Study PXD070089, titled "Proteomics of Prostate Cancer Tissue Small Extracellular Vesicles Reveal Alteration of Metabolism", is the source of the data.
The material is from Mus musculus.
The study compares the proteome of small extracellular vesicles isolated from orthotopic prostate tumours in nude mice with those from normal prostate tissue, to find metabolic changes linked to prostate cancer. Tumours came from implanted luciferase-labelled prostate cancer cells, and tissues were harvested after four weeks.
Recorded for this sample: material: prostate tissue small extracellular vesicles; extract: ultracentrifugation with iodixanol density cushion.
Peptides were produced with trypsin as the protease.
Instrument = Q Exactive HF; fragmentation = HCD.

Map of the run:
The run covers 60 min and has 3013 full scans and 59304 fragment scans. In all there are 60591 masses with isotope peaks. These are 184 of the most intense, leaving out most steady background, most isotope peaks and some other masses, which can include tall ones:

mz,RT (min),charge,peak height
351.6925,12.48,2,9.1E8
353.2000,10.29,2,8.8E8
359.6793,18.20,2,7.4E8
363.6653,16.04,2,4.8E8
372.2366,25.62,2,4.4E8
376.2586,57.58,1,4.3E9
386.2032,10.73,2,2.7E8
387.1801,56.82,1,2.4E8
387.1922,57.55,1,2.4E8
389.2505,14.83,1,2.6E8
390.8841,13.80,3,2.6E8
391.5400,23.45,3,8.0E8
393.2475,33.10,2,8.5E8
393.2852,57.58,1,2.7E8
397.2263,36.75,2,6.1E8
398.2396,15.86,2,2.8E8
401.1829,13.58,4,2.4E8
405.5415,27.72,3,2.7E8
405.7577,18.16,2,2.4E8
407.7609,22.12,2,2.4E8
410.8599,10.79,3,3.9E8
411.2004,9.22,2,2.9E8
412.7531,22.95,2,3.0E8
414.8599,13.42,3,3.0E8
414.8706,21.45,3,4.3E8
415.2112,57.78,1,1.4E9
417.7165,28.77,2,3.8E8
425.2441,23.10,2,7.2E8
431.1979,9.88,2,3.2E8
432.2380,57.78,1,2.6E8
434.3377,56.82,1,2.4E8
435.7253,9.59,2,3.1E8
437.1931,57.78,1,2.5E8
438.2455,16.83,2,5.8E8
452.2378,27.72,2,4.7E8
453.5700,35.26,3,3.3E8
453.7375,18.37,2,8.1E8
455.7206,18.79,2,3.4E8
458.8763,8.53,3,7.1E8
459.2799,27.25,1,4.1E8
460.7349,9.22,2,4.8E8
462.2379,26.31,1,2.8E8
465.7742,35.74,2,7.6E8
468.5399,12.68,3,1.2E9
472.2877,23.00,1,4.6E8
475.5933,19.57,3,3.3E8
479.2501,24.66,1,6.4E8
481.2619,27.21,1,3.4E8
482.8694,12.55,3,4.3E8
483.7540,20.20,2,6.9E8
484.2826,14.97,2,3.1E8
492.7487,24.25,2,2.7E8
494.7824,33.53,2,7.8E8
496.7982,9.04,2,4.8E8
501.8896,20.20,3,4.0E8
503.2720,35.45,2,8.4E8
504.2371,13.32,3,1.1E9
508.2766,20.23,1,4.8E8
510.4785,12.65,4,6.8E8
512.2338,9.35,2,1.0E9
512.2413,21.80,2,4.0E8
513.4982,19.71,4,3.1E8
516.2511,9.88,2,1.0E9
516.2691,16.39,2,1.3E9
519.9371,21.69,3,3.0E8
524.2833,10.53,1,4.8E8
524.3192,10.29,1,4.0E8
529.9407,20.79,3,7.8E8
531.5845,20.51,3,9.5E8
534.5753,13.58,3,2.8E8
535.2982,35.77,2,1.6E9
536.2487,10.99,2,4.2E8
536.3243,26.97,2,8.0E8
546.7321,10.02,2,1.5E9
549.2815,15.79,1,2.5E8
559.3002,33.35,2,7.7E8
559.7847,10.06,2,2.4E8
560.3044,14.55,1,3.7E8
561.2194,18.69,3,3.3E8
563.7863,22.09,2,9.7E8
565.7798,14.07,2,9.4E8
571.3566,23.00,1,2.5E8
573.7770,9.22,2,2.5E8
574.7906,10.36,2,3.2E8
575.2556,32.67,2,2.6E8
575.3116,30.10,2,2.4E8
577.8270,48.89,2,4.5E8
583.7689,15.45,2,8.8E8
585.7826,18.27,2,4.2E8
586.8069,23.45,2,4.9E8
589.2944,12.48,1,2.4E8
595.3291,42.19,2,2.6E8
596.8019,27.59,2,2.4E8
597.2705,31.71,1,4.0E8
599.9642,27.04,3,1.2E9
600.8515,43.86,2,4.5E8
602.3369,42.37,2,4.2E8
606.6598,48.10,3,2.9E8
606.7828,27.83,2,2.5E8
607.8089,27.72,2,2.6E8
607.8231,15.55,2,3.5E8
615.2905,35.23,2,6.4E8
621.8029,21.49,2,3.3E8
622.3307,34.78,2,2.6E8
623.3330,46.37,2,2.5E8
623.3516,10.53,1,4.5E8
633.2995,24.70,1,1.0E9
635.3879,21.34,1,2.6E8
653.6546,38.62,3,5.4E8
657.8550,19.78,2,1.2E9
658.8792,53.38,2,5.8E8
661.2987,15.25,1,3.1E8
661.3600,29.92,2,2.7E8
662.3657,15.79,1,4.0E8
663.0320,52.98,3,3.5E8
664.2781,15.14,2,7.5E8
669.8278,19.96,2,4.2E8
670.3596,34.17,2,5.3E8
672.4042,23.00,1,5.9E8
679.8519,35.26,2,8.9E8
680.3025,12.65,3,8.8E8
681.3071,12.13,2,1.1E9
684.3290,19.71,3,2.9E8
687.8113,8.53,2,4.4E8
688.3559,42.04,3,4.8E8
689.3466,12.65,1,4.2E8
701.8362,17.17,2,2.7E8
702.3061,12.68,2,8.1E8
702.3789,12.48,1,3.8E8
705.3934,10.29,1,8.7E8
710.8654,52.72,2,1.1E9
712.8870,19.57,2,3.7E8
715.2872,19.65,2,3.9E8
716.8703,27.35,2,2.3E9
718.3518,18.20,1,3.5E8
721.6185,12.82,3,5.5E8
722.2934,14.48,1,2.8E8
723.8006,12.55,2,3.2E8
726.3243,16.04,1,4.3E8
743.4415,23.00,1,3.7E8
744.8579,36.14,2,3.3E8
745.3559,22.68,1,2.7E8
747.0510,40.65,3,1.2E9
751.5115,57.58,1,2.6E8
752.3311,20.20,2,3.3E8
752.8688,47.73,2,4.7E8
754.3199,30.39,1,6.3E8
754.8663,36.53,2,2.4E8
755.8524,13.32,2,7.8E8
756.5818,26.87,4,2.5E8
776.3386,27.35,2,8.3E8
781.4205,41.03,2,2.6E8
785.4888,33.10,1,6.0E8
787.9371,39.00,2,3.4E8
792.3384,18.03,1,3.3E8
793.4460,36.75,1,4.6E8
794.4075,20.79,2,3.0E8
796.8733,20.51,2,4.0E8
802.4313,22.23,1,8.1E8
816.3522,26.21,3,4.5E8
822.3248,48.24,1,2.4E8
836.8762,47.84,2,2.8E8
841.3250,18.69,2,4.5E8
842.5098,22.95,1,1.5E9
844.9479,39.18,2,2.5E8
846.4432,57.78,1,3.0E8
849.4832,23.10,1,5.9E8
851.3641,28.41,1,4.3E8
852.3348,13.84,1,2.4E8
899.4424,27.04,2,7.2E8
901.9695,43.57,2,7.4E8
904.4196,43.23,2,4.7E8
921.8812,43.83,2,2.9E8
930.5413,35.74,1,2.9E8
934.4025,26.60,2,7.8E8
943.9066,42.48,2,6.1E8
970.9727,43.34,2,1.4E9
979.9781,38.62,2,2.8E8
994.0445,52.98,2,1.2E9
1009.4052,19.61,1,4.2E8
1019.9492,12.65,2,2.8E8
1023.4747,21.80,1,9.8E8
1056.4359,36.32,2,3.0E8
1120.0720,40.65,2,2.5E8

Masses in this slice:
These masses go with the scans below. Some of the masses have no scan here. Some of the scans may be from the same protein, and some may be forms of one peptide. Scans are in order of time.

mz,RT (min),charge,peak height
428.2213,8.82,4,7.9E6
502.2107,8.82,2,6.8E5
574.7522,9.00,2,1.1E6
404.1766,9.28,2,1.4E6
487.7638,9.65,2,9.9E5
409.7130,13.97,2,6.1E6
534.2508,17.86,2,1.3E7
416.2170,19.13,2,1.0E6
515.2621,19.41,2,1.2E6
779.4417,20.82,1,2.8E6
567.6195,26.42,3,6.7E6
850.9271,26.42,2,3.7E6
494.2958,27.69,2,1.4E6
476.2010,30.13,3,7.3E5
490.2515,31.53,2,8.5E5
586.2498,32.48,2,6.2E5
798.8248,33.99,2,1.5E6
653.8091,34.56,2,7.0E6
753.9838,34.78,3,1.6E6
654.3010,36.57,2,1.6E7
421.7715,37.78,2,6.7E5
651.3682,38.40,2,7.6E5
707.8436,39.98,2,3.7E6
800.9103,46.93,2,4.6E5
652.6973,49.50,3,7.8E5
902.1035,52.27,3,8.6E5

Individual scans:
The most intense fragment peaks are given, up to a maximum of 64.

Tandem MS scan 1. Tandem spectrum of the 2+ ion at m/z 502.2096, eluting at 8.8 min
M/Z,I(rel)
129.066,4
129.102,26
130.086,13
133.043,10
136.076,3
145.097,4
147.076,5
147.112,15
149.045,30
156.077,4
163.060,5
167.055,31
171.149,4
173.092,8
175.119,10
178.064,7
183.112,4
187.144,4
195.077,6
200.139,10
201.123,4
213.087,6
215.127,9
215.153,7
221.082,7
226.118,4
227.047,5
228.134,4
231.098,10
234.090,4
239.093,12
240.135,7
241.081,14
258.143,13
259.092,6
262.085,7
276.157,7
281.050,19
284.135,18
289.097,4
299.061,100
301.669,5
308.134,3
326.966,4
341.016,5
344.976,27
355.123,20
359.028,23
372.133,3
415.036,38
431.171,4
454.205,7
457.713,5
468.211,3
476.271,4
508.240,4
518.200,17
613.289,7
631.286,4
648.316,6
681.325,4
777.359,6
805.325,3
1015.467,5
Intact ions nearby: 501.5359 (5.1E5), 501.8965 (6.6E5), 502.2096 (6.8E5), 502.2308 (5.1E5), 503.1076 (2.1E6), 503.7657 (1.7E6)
Assignment: EENLSM(ox)HQ [90%]
Fragment ions: 129.066 -> y1-H2O, 147.076 -> y1, 231.098 -> a2, 241.081 -> b2-H2O, 259.092 -> b2, 284.135 -> y2, 355.123 -> b3-H2O, 431.171 -> y3, 454.205 -> y4-CH4SO, 468.211 -> b4-H2O, 518.200 -> y4, 631.286 -> y5, 681.325 -> y6-CH4SO

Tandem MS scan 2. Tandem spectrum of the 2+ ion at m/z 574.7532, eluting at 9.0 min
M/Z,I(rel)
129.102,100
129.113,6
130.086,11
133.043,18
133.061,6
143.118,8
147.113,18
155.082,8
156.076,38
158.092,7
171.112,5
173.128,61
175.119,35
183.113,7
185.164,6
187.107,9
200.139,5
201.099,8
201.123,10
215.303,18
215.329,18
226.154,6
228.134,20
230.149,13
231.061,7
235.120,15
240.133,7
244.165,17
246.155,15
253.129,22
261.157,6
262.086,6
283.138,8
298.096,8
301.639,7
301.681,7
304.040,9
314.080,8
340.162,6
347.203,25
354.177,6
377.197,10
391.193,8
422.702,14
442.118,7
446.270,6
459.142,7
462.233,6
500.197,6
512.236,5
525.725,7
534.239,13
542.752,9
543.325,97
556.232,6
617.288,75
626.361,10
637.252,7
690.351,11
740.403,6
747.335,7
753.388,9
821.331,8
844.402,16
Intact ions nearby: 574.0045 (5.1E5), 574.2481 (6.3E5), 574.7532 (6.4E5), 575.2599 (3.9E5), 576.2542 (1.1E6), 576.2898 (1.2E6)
Assignment: DDNNM(ox)PVTAR [99%]
Fragment ions: 129.113 -> immonium R, 158.092 -> y1-NH3, 175.119 -> y1, 231.061 -> b2, 246.155 -> y2, 347.203 -> y3, 442.118 -> b4-NH3, 446.270 -> y4, 459.142 -> b4, 542.752 -> precursor-CH4SO++, 543.325 -> y5, 626.361 -> y6-CH4SO, 690.351 -> y6, 740.403 -> y7-CH4SO

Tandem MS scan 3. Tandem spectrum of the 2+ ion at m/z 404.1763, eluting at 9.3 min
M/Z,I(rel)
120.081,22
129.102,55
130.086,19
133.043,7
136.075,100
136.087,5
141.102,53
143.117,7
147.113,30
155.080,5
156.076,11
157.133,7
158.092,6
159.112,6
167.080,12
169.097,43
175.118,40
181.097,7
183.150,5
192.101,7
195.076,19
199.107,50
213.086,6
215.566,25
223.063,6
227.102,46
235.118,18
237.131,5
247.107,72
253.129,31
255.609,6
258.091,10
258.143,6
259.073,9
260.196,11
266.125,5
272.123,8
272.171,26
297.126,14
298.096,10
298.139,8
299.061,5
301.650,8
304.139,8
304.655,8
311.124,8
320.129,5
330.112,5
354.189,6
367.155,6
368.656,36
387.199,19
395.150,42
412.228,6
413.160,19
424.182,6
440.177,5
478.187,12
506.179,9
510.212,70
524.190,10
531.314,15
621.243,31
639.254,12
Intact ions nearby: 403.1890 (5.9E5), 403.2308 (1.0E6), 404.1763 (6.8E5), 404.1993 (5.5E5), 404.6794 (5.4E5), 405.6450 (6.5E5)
Assignment: APEPC(cam)HP [98%]
Fragment ions: 133.043 -> immonium C(cam), 141.102 -> a2, 169.097 -> b2, 235.118 -> y2-H2O, 253.129 -> y2, 255.609 -> y4++, 298.139 -> b3, 311.124 -> y5-H2O++, 320.129 -> y5++, 368.656 -> y6++, 395.150 -> y3-H2O, 413.160 -> y3, 510.212 -> y4, 524.190 -> internal EPC(cam)H, 621.243 -> y5-H2O, 639.254 -> y5

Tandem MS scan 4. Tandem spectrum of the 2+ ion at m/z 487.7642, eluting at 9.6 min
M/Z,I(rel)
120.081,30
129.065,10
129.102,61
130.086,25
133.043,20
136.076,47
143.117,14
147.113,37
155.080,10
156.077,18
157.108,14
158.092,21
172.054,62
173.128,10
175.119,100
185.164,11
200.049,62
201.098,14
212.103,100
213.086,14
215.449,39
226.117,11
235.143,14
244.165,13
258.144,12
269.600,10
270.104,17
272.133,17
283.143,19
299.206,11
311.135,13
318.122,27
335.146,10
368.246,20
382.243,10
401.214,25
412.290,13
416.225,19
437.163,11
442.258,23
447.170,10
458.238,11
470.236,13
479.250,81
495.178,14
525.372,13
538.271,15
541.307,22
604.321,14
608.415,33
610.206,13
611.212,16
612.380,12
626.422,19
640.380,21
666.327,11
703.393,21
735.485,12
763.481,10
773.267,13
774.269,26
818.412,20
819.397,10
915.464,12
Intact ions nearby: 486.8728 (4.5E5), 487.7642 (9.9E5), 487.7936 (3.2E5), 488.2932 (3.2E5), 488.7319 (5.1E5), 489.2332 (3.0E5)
Assignment: RDVAVVC(cam)R [99%]
Fragment ions: 133.043 -> immonium C(cam), 157.108 -> y1-H2O, 158.092 -> y1-NH3, 175.119 -> y1, 272.133 -> b2, 318.122 -> y2-NH3, 335.146 -> y2, 479.250 -> precursor-NH3++, 541.307 -> b5, 604.321 -> y5, 612.380 -> a6, 640.380 -> b6, 703.393 -> y6, 818.412 -> y7

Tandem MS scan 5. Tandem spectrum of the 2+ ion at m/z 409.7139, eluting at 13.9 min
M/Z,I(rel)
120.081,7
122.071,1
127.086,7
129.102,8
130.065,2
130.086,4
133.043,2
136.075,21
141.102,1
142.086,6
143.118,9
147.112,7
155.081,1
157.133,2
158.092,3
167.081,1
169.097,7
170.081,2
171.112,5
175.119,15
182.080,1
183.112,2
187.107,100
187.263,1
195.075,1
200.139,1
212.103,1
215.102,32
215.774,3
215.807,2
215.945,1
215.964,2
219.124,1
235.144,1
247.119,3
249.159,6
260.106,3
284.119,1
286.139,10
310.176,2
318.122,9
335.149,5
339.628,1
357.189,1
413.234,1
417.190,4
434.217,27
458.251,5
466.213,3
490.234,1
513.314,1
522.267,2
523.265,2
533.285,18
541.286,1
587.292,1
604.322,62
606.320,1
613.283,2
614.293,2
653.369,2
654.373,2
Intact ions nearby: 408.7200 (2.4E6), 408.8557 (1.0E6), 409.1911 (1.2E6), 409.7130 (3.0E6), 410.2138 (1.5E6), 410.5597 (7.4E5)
Against scan 4, this peptide measures about 156.10 Da lighter. Recurring here: scan 4's y1, y2 and y5.
Assignment: DVAVVC(cam)R [95%]
Fragment ions: 133.043 -> immonium C(cam), 143.118 -> internal VA-CO, 158.092 -> y1-NH3, 171.112 -> internal VA, 175.119 -> y1, 187.107 -> a2, 215.102 -> b2, 260.106 -> internal VC(cam), 286.139 -> b3, 318.122 -> y2-NH3, 335.149 -> y2, 417.190 -> y3-NH3, 434.217 -> y3, 533.285 -> y4, 587.292 -> y5-NH3, 604.322 -> y5

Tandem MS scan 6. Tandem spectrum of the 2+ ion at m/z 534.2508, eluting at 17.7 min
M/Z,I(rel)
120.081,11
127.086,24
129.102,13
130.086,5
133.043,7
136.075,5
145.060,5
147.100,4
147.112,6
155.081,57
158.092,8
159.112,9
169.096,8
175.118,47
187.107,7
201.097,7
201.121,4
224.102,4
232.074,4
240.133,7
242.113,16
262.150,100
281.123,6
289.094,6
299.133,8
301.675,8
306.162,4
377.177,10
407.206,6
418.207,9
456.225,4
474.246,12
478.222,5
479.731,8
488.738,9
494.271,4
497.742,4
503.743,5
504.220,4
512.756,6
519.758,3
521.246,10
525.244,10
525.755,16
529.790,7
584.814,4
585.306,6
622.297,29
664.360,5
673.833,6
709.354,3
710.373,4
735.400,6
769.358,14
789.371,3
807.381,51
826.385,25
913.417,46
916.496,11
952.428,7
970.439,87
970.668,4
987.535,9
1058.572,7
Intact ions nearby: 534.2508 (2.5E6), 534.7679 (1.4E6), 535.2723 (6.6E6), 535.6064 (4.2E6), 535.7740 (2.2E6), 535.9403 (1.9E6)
Assignment: PGSGFTNTMR [99%]
Fragment ions: 120.081 -> immonium F, 127.086 -> a2, 145.060 -> internal GS, 155.081 -> b2, 158.092 -> y1-NH3, 175.118 -> y1, 224.102 -> b3-H2O, 242.113 -> b3, 281.123 -> b4-H2O, 299.133 -> b4, 306.162 -> y2, 407.206 -> y3, 504.220 -> y4-NH3, 521.246 -> y4, 525.244 -> precursor-H2O++, 622.297 -> y5, 769.358 -> y6, 826.385 -> y7, 913.417 -> y8, 952.428 -> y9-H2O, 970.439 -> y9

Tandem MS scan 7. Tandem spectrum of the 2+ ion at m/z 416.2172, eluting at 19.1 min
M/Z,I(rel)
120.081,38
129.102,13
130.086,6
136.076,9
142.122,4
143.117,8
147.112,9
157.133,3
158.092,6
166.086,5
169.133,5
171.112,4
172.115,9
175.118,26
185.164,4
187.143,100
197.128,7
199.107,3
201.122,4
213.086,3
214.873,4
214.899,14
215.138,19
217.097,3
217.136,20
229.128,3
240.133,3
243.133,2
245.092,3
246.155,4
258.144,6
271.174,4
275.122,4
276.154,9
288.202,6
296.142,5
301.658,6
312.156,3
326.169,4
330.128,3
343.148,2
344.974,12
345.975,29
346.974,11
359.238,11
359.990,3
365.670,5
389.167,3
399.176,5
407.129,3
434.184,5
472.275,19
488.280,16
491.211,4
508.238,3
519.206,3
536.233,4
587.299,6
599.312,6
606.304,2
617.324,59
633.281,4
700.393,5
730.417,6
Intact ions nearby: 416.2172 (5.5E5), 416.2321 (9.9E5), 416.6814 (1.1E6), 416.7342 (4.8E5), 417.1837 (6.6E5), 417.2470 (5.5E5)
Assignment: MLDPVEK [90%]
Fragment ions: 129.102 -> y1-H2O, 130.086 -> y1-NH3, 147.112 -> y1, 217.136 -> a2, 258.144 -> y2-H2O, 276.154 -> y2, 472.275 -> y4, 587.299 -> y5

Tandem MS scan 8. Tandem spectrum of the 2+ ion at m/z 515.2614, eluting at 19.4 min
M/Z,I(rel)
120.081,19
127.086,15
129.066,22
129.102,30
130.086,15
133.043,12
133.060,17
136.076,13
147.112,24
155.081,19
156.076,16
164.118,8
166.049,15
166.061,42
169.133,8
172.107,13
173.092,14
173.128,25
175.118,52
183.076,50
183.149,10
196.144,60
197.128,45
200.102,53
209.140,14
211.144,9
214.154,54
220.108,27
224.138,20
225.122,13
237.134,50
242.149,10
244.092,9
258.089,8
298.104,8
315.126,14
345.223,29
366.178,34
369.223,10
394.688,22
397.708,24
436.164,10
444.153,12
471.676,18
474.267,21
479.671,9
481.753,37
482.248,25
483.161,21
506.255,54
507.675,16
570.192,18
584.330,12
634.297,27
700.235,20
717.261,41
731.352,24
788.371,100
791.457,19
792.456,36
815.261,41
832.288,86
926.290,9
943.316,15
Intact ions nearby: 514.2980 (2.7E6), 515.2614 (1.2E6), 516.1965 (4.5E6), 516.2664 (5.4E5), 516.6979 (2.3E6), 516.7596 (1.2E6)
Assignment: QIGPC(cam)EGIR [99%]
Fragment ions: 133.043 -> immonium C(cam), 175.118 -> y1, 214.154 -> a2, 224.138 -> b2-H2O, 225.122 -> b2-NH3, 242.149 -> b2, 345.223 -> y3, 366.178 -> y6++, 394.688 -> y7++, 444.153 -> internal GPC(cam)E, 474.267 -> y4, 506.255 -> precursor-H2O++, 634.297 -> y5, 731.352 -> y6, 788.371 -> y7

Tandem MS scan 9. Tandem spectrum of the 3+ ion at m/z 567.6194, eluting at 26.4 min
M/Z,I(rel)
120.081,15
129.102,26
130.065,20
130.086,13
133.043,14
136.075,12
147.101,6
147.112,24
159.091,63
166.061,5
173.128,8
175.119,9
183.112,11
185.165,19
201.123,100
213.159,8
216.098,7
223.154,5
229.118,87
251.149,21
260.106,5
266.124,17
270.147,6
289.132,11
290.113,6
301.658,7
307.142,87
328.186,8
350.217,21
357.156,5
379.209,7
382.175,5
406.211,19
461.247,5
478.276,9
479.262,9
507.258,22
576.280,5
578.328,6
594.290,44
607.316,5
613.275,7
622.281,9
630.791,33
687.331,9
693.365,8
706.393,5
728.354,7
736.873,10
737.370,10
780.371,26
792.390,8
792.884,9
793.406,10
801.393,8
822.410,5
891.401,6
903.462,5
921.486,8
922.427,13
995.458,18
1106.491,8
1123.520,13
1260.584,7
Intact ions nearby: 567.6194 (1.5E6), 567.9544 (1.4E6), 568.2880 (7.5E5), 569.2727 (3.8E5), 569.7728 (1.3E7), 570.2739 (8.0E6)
Assignment: VEVLHQSQWSTVC(cam)K [99%]
Fragment ions: 129.102 -> y1-H2O, 130.086 -> y1-NH3, 133.043 -> immonium C(cam), 147.112 -> y1, 159.091 -> immonium W, 185.165 -> internal VL-CO, 201.123 -> a2, 213.159 -> internal VL, 216.098 -> internal QS, 223.154 -> internal LH-CO, 229.118 -> b2, 251.149 -> internal LH, 260.106 -> internal VC(cam), 266.124 -> internal HQ, 289.132 -> y5-NH3++, 290.113 -> y2-NH3, 307.142 -> y2, 328.186 -> b3, 350.217 -> internal VLH, 379.209 -> internal LHQ, 382.175 -> y6-NH3++, 406.211 -> y3, 461.247 -> b8++, 478.276 -> internal VLHQ, 479.262 -> internal EVLH, 507.258 -> y4, 576.280 -> y5-H2O, 578.328 -> b5, 594.290 -> y5, 622.281 -> y10-NH3++, 630.791 -> y10++, 687.331 -> y11++, 706.393 -> b6, 728.354 -> y12-NH3++, 736.873 -> y12++, 737.370 -> y12++ 13C, 780.371 -> y6, 792.390 -> y13-H2O++, 792.884 -> y13-NH3++, 801.393 -> y13++, 891.401 -> y7-NH3, 903.462 -> b8-H2O, 921.486 -> b8, 995.458 -> y8, 1106.491 -> y9-NH3, 1123.520 -> y9, 1260.584 -> y10

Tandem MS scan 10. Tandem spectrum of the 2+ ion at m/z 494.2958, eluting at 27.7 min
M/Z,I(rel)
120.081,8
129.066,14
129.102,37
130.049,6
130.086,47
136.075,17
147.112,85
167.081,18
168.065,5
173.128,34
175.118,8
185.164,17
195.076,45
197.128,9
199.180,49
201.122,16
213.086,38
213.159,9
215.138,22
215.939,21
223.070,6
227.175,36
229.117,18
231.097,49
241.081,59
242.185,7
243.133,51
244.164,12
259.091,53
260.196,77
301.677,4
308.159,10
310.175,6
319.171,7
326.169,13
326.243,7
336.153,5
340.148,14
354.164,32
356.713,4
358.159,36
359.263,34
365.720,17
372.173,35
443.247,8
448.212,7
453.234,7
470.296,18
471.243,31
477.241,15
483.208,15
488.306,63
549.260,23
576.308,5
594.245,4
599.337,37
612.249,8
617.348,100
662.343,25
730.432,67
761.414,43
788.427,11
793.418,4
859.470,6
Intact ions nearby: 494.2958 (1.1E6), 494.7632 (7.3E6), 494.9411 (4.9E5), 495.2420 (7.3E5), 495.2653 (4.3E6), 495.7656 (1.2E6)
Assignment: LIVLTESGR [90%]
Fragment ions: 175.118 -> y1, 199.180 -> a2, 227.175 -> b2, 319.171 -> y3, 326.243 -> b3, 448.212 -> y4, 549.260 -> y5, 662.343 -> y6, 761.414 -> y7

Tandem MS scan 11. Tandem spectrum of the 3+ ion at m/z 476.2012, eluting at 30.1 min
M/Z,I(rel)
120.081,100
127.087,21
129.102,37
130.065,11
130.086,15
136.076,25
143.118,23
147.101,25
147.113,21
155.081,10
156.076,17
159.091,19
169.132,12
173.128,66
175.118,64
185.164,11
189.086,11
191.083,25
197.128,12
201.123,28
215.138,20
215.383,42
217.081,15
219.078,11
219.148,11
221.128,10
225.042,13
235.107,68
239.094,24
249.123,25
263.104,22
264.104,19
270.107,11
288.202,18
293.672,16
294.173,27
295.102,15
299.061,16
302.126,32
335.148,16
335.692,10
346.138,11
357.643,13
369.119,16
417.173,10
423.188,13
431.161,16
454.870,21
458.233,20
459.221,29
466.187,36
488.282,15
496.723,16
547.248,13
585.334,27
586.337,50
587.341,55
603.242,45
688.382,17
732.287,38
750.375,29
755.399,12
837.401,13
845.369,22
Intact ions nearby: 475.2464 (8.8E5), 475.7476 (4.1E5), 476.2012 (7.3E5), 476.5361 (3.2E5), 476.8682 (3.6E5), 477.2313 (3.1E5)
Assignment: M(ox)ADTFLEHMC(cam)R [99%]
Fragment ions: 120.081 -> immonium F, 155.081 -> b2-CH4SO, 175.118 -> y1, 191.083 -> a2, 219.078 -> b2, 270.107 -> b3-CH4SO, 302.126 -> y4++, 335.148 -> y2, 357.643 -> y5-H2O++, 423.188 -> y6++, 454.870 -> precursor-CH4SO+++, 466.187 -> y3, 496.723 -> y7++, 547.248 -> y8++, 603.242 -> y4, 732.287 -> y5, 845.369 -> y6

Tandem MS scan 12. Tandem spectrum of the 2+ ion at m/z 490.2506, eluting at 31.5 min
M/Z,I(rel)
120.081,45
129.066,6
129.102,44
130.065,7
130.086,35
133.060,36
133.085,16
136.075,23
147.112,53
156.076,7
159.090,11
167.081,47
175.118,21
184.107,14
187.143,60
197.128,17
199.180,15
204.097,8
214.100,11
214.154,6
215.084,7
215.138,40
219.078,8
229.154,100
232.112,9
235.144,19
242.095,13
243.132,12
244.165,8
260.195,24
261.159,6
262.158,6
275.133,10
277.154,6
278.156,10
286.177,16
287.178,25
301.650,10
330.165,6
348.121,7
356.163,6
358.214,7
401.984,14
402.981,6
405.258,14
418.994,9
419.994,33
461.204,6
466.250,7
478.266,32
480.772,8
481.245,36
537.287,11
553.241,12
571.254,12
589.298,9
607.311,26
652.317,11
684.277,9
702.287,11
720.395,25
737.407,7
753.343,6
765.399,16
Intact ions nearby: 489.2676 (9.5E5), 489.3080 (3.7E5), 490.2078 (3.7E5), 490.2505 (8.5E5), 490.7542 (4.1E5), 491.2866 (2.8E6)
Assignment: QMLESMIK [99%]
Fragment ions: 129.102 -> y1-H2O, 130.086 -> y1-NH3, 147.112 -> y1, 232.112 -> a2, 242.095 -> b2-H2O, 260.195 -> y2, 330.165 -> internal LES, 348.121 -> internal ESM, 356.163 -> b3-NH3, 461.204 -> internal MLES, 478.266 -> y4, 481.245 -> precursor-H2O++, 571.254 -> b5-H2O, 589.298 -> y5-H2O, 607.311 -> y5, 702.287 -> b6-H2O, 720.395 -> y6

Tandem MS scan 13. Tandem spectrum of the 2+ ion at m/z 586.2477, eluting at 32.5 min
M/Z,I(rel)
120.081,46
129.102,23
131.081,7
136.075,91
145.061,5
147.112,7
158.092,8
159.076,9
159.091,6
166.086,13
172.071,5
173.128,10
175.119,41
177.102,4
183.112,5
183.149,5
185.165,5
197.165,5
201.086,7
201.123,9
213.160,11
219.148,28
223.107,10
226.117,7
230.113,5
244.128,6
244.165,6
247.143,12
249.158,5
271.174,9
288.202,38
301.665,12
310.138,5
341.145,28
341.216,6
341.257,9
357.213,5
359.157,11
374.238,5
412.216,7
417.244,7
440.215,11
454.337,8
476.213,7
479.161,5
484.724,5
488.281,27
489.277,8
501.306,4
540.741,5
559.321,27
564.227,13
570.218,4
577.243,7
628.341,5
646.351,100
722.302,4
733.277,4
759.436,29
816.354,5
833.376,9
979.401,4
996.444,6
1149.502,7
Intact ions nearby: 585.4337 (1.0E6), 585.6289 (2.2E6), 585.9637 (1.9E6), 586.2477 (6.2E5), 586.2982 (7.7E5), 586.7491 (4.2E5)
Assignment: no reliable match

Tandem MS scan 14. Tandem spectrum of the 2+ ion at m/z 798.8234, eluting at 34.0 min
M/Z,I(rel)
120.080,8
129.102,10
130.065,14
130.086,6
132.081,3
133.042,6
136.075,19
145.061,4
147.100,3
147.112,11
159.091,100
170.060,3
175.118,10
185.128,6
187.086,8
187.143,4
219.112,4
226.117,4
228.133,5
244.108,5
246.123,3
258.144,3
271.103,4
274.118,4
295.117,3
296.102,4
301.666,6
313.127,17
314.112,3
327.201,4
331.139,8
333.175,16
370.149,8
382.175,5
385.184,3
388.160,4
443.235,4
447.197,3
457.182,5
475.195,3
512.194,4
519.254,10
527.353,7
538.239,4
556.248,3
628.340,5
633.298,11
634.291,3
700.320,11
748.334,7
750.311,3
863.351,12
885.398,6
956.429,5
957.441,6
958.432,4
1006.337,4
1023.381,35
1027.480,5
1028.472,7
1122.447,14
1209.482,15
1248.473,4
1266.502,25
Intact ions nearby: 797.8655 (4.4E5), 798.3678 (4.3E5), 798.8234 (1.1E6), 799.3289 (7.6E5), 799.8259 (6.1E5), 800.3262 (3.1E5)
Assignment: GSWGSVC(cam)DDNWGEK [99%]
Fragment ions: 129.102 -> y1-H2O, 130.086 -> y1-NH3, 133.042 -> immonium C(cam), 145.061 -> b2, 147.112 -> y1, 159.091 -> immonium W, 244.108 -> internal WG, 246.123 -> internal SW-CO, 258.144 -> y2-H2O, 274.118 -> internal SW, 313.127 -> b3-H2O, 331.139 -> b3, 333.175 -> y3, 370.149 -> b4-H2O, 388.160 -> b4, 447.197 -> a5, 457.182 -> b5-H2O, 475.195 -> b5, 512.194 -> y8++, 519.254 -> y4, 556.248 -> b6-H2O, 633.298 -> y5, 863.351 -> y7, 1023.381 -> y8, 1122.447 -> y9, 1209.482 -> y10, 1266.502 -> y11

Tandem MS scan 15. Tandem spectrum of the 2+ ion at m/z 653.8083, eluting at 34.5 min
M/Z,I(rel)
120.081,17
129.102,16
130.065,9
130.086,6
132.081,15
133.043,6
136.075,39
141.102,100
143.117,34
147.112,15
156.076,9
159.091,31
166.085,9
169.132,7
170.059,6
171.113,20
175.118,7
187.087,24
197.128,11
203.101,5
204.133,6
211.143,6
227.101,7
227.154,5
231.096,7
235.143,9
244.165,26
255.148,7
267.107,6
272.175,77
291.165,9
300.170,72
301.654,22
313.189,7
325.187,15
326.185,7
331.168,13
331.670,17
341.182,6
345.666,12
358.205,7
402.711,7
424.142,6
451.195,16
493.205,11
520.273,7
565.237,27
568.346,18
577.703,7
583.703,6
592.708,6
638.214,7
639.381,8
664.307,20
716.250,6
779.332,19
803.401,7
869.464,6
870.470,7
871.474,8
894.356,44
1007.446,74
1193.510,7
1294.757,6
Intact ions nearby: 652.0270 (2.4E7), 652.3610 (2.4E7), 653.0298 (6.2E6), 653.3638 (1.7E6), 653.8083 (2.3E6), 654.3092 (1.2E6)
Assignment: IWLDDVNC(cam)SGK [99%]
Fragment ions: 129.102 -> y1-H2O, 130.086 -> y1-NH3, 133.043 -> immonium C(cam), 147.112 -> y1, 159.091 -> immonium W, 204.133 -> y2, 272.175 -> a2, 291.165 -> y3, 300.170 -> b2, 451.195 -> y4, 565.237 -> y5, 664.307 -> y6, 779.332 -> y7, 894.356 -> y8, 1007.446 -> y9, 1193.510 -> y10

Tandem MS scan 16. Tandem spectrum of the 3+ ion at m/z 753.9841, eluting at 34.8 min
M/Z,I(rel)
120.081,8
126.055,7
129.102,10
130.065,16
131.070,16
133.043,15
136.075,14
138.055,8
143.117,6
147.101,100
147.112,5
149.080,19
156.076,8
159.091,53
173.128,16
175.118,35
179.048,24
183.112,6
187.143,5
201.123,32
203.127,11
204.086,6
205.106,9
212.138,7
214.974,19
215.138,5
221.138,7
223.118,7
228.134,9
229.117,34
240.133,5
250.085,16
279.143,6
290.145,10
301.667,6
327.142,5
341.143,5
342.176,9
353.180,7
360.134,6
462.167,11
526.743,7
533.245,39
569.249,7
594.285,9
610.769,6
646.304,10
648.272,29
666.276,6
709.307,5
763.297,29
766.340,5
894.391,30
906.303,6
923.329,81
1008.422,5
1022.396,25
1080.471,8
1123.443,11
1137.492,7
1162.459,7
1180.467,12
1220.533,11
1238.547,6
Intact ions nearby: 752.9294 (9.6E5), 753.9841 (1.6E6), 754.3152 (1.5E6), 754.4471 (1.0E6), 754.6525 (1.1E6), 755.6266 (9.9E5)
Assignment: VEVEHN(deam)GQWGTVC(cam)DDGWDR [98%]
Fragment ions: 133.043 -> immonium C(cam), 159.091 -> immonium W, 175.118 -> y1, 201.123 -> a2, 229.117 -> b2, 290.145 -> y2, 462.167 -> y7++, 533.245 -> y4, 569.249 -> b10++, 594.285 -> b5, 610.769 -> b11-H2O++, 648.272 -> y5, 709.307 -> b6, 763.297 -> y6, 766.340 -> b7, 894.391 -> b8, 906.303 -> y7-NH3, 923.329 -> y7, 1022.396 -> y8, 1080.471 -> b9, 1123.443 -> y9, 1137.492 -> b10, 1162.459 -> y10-H2O, 1180.467 -> y10, 1220.533 -> b11-H2O, 1238.547 -> b11

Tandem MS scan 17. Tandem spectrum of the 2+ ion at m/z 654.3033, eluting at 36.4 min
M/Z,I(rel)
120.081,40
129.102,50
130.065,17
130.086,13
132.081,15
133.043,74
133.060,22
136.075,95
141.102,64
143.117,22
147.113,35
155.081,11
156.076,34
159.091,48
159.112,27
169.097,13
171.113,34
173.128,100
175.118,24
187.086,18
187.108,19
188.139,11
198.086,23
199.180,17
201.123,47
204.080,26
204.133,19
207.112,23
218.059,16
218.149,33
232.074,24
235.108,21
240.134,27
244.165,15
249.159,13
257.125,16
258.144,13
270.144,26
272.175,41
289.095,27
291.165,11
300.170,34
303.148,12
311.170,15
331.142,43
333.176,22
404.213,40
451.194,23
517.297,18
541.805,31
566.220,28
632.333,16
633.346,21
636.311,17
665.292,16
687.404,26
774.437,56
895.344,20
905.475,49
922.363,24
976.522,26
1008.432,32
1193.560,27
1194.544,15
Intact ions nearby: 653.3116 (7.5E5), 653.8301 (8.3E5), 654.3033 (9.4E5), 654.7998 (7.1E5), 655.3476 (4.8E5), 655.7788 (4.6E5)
Against scan 15, this peptide measures about 0.99 Da heavier. The peaks in common include that scan's b2, y1, y2, y3 and y4. Shifted by that mass: that scan's y5 to 566.220, y6 to 665.292, y8 to 895.344, y9 to 1008.432.
Assignment: IWLDDVN(deam)C(cam)SGK [99%]
Fragment ions: 129.102 -> y1-H2O, 130.086 -> y1-NH3, 133.043 -> immonium C(cam), 147.113 -> y1, 159.091 -> immonium W, 187.108 -> y2-NH3, 204.133 -> y2, 272.175 -> a2, 291.165 -> y3, 300.170 -> b2, 451.194 -> y4, 566.220 -> y5, 665.292 -> y6, 895.344 -> y8, 1008.432 -> y9

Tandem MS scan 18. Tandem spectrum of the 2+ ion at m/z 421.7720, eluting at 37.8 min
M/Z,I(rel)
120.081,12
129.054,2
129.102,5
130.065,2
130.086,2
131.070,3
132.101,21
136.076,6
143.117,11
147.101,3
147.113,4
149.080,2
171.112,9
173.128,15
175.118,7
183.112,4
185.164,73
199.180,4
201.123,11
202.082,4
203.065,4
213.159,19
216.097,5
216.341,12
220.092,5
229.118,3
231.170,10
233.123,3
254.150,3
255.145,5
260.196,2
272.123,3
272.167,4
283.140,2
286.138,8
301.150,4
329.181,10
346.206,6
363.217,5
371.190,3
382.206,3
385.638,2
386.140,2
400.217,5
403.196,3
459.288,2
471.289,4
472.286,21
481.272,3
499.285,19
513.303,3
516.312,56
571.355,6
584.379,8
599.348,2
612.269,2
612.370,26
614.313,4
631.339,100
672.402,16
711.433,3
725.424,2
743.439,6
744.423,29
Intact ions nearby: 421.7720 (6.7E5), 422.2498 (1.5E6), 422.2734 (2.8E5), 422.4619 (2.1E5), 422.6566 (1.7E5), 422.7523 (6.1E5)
Assignment: KGDVVIVL [80%]; alternatively something unlisted [20%]
Fragment ions: 132.101 -> y1, 213.159 -> y2-H2O, 231.170 -> y2, 283.140 -> b3-H2O, 301.150 -> b3, 382.206 -> b4-H2O, 400.217 -> b4, 471.289 -> a5, 481.272 -> b5-H2O, 499.285 -> b5, 584.379 -> a6, 612.370 -> b6, 711.433 -> b7

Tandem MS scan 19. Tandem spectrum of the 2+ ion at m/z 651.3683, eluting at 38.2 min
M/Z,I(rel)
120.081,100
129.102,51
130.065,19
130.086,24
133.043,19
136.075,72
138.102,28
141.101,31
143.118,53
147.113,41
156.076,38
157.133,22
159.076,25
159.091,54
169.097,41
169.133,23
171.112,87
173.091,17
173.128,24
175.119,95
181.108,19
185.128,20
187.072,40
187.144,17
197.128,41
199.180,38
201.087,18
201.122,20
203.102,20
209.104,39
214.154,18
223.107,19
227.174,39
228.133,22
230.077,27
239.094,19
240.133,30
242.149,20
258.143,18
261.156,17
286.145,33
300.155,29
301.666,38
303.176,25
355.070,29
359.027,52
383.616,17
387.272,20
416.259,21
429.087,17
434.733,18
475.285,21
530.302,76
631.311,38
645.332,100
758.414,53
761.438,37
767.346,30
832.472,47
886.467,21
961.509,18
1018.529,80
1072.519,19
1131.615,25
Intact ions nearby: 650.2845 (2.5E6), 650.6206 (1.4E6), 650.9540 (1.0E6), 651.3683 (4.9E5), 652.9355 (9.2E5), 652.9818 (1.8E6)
Assignment: VALGEAC(cam)TIVLR [99%]
Fragment ions: 133.043 -> immonium C(cam), 143.118 -> a2, 171.112 -> b2, 175.119 -> y1, 242.149 -> internal ALG, 300.155 -> internal LGE, 387.272 -> y3, 761.438 -> y6, 832.472 -> y7, 961.509 -> y8, 1018.529 -> y9, 1131.615 -> y10

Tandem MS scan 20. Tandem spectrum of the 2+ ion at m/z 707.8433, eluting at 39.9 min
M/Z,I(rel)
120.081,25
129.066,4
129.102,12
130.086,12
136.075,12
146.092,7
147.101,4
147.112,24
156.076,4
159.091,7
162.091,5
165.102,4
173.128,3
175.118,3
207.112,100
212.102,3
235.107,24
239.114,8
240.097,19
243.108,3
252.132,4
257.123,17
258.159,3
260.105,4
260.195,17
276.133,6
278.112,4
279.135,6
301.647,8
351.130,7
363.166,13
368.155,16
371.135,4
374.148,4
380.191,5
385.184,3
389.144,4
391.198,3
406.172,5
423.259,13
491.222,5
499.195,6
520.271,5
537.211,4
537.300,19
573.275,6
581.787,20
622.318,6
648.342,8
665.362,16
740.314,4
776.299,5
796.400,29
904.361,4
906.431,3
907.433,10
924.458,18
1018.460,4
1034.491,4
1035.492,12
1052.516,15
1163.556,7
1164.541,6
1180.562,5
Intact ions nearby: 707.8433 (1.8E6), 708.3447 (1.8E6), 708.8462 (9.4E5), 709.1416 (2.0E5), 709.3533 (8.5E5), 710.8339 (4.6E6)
Assignment: SFQQQMQNYLK [99%]
Fragment ions: 120.081 -> immonium F, 129.102 -> y1-H2O, 130.086 -> y1-NH3, 136.075 -> immonium Y, 147.112 -> y1, 207.112 -> a2, 235.107 -> b2, 243.108 -> internal QN, 257.123 -> internal QQ, 260.105 -> internal QM, 260.195 -> y2, 276.133 -> internal FQ, 278.112 -> internal NY, 363.166 -> b3, 374.148 -> internal MQN, 385.184 -> internal QQQ, 391.198 -> internal NYL, 406.172 -> internal QNY, 423.259 -> y3, 491.222 -> b4, 520.271 -> y4-NH3, 537.211 -> internal MQNY, 537.300 -> y4, 665.362 -> y5, 796.400 -> y6, 907.433 -> y7-NH3, 924.458 -> y7, 1035.492 -> y8-NH3, 1052.516 -> y8, 1163.556 -> y9-NH3

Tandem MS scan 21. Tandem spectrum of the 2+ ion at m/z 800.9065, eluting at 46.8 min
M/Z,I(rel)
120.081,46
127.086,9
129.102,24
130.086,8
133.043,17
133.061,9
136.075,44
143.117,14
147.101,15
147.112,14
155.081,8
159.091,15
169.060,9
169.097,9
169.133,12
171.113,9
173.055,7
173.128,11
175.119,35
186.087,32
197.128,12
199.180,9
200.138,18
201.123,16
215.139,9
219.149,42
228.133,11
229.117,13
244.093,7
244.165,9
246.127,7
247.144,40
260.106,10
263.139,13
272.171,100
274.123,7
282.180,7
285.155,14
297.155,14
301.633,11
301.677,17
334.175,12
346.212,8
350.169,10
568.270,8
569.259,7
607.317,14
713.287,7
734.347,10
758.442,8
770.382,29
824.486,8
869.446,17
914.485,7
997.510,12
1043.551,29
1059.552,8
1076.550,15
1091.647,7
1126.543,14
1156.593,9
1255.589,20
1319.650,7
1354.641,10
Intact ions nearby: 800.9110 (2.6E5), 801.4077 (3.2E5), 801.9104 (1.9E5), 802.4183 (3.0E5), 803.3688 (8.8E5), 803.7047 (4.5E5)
Assignment: VFVEEQVYGEFVR [99%]
Fragment ions: 120.081 -> immonium F, 136.075 -> immonium Y, 175.119 -> y1, 219.149 -> a2, 247.144 -> b2, 346.212 -> b3, 607.317 -> y5, 770.382 -> y6, 869.446 -> y7, 997.510 -> y8, 1126.543 -> y9, 1255.589 -> y10, 1354.641 -> y11

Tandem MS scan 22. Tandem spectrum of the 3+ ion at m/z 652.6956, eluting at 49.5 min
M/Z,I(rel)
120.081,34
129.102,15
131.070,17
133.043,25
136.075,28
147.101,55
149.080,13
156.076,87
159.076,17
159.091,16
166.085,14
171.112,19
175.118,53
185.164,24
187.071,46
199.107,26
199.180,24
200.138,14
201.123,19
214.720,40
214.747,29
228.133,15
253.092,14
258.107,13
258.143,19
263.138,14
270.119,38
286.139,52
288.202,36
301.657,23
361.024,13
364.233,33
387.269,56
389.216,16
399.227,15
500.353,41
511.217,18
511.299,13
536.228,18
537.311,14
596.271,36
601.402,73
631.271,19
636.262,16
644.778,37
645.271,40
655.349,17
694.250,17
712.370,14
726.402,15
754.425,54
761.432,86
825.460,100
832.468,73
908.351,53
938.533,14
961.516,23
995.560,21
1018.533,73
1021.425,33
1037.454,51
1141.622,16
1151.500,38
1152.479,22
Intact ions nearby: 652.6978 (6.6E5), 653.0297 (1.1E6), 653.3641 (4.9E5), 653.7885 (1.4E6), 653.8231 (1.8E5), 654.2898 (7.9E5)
Relative to scan 19, the neutral mass is about 654.34 Da heavier. Recurring here: scan 19's y1, y3, y6, y7, y8 and y9. Shifted by that mass: that scan's b2 to 825.460 (b8 here).
Assignment: LIHFSGVALGEAC(cam)TIVLR [99%]
Fragment ions: 120.081 -> immonium F, 133.043 -> immonium C(cam), 159.076 -> internal GE-CO, 171.112 -> internal VA, 175.118 -> y1, 187.071 -> internal GE, 199.180 -> a2, 228.133 -> internal GVA, 258.107 -> internal GEA, 288.202 -> y2, 364.233 -> b3, 387.269 -> y3, 500.353 -> y4, 511.299 -> b4, 601.402 -> y5, 655.349 -> b6, 754.425 -> b7, 761.432 -> y6, 825.460 -> b8, 832.468 -> y7, 938.533 -> b9, 961.516 -> y8, 995.560 -> b10, 1018.533 -> y9

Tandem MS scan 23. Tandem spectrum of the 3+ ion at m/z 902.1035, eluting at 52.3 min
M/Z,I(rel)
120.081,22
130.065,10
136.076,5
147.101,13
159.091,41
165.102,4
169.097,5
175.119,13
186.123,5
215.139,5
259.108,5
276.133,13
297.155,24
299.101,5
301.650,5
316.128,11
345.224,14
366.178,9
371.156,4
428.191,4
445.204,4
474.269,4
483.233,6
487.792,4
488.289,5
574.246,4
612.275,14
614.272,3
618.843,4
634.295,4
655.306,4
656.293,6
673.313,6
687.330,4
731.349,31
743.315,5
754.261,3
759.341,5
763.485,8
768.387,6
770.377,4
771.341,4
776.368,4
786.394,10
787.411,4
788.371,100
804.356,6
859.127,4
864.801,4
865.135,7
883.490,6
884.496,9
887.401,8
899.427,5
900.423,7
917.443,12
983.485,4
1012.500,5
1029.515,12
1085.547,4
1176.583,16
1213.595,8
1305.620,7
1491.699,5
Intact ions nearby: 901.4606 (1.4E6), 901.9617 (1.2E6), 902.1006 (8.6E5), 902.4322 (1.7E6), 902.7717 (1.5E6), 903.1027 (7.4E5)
Relative to scan 8, this peptide measures about 1674.78 Da heavier. The peaks in common include that scan's y1, y3, y4, y5, y6, y6++ and y7.
Assignment: ITGTNAEVMPAQWEFQIGPC(cam)EGIR [99%]
Fragment ions: 120.081 -> immonium F, 159.091 -> immonium W, 169.097 -> internal PA, 175.119 -> y1, 215.139 -> b2, 276.133 -> internal FQ, 297.155 -> internal PAQ, 316.128 -> internal WE, 345.224 -> y3, 366.178 -> y6++, 474.269 -> y4, 483.233 -> internal PAQW, 612.275 -> internal PAQWE, 634.295 -> y5, 687.330 -> b7, 731.349 -> y6, 759.341 -> internal PAQWEF, 768.387 -> b8-H2O, 771.341 -> y7-NH3, 786.394 -> b8, 788.371 -> y7, 899.427 -> b9-H2O, 900.423 -> b9-NH3, 917.443 -> b9, 1029.515 -> y9, 1176.583 -> y10, 1213.595 -> b12, 1305.620 -> y11, 1491.699 -> y12

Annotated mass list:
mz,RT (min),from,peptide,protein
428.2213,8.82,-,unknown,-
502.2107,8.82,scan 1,EENLSM(ox)HQ,Tpm1
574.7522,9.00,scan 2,DDNNM(ox)PVTAR,Prdx6
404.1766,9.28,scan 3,APEPC(cam)HP,Sprr1a (or a close relative)
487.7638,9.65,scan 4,RDVAVVC(cam)R,Cd5l
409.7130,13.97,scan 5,DVAVVC(cam)R,Cd5l
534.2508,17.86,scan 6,PGSGFTNTMR,Pkm
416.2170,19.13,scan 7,MLDPVEK,Prdx6
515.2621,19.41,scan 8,QIGPC(cam)EGIR,Glul
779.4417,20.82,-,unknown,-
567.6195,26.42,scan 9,VEVLHQSQWSTVC(cam)K,Cd5l
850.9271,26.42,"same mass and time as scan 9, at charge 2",VEVLHQSQWSTVC(cam)K,Cd5l
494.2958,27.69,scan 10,LIVLTESGR,a variant or close relative of Pkm
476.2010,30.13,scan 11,M(ox)ADTFLEHMC(cam)R,Pkm
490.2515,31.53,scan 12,QMLESMIK,Pkm
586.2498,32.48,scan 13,unknown,-
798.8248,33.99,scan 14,GSWGSVC(cam)DDNWGEK,Cd5l
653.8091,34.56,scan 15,IWLDDVNC(cam)SGK,Cd5l
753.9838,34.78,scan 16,VEVEHN(deam)GQWGTVC(cam)DDGWDR,Cd5l
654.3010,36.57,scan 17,IWLDDVN(deam)C(cam)SGK,Cd5l
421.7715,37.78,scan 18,KGDVVIVL (uncertain),"Pkm, if the peptide is right"
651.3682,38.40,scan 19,VALGEAC(cam)TIVLR,Cct2
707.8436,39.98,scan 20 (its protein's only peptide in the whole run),SFQQQMQNYLK,Cd63 (rests on one peptide)
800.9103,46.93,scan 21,VFVEEQVYGEFVR,Aldh1a3
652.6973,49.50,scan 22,LIHFSGVALGEAC(cam)TIVLR,Cct2
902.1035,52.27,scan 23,ITGTNAEVMPAQWEFQIGPC(cam)EGIR,Glul

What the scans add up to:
- Scans 2 and 7: 2 peptides of Peroxiredoxin-6 (Prdx6, O08709). These scans cover residues 116-132 of its 224 residues.
- Scans 4, 5, 9, 14, 15, 16 and 17: 6 peptides of CD5 antigen-like (Cd5l, Q9QWK4). These scans cover residues 40-66, 154-167, 265-278 and 310-320 of its 352 residues.
- Scans 6, 10, 11 and 12: 4 peptides of Pyruvate kinase PKM (Pkm, P52480) or of its close relatives. Scan 18 may belong here too.
- Scans 8 and 23: 2 peptides of Glutamine synthetase (Glul, P15105). These scans cover residues 190-213 of its 373 residues.
- Scans 19 and 22: 2 peptides of T-complex protein 1 subunit beta (Cct2, P80314). These scans cover residues 359-376 of its 535 residues.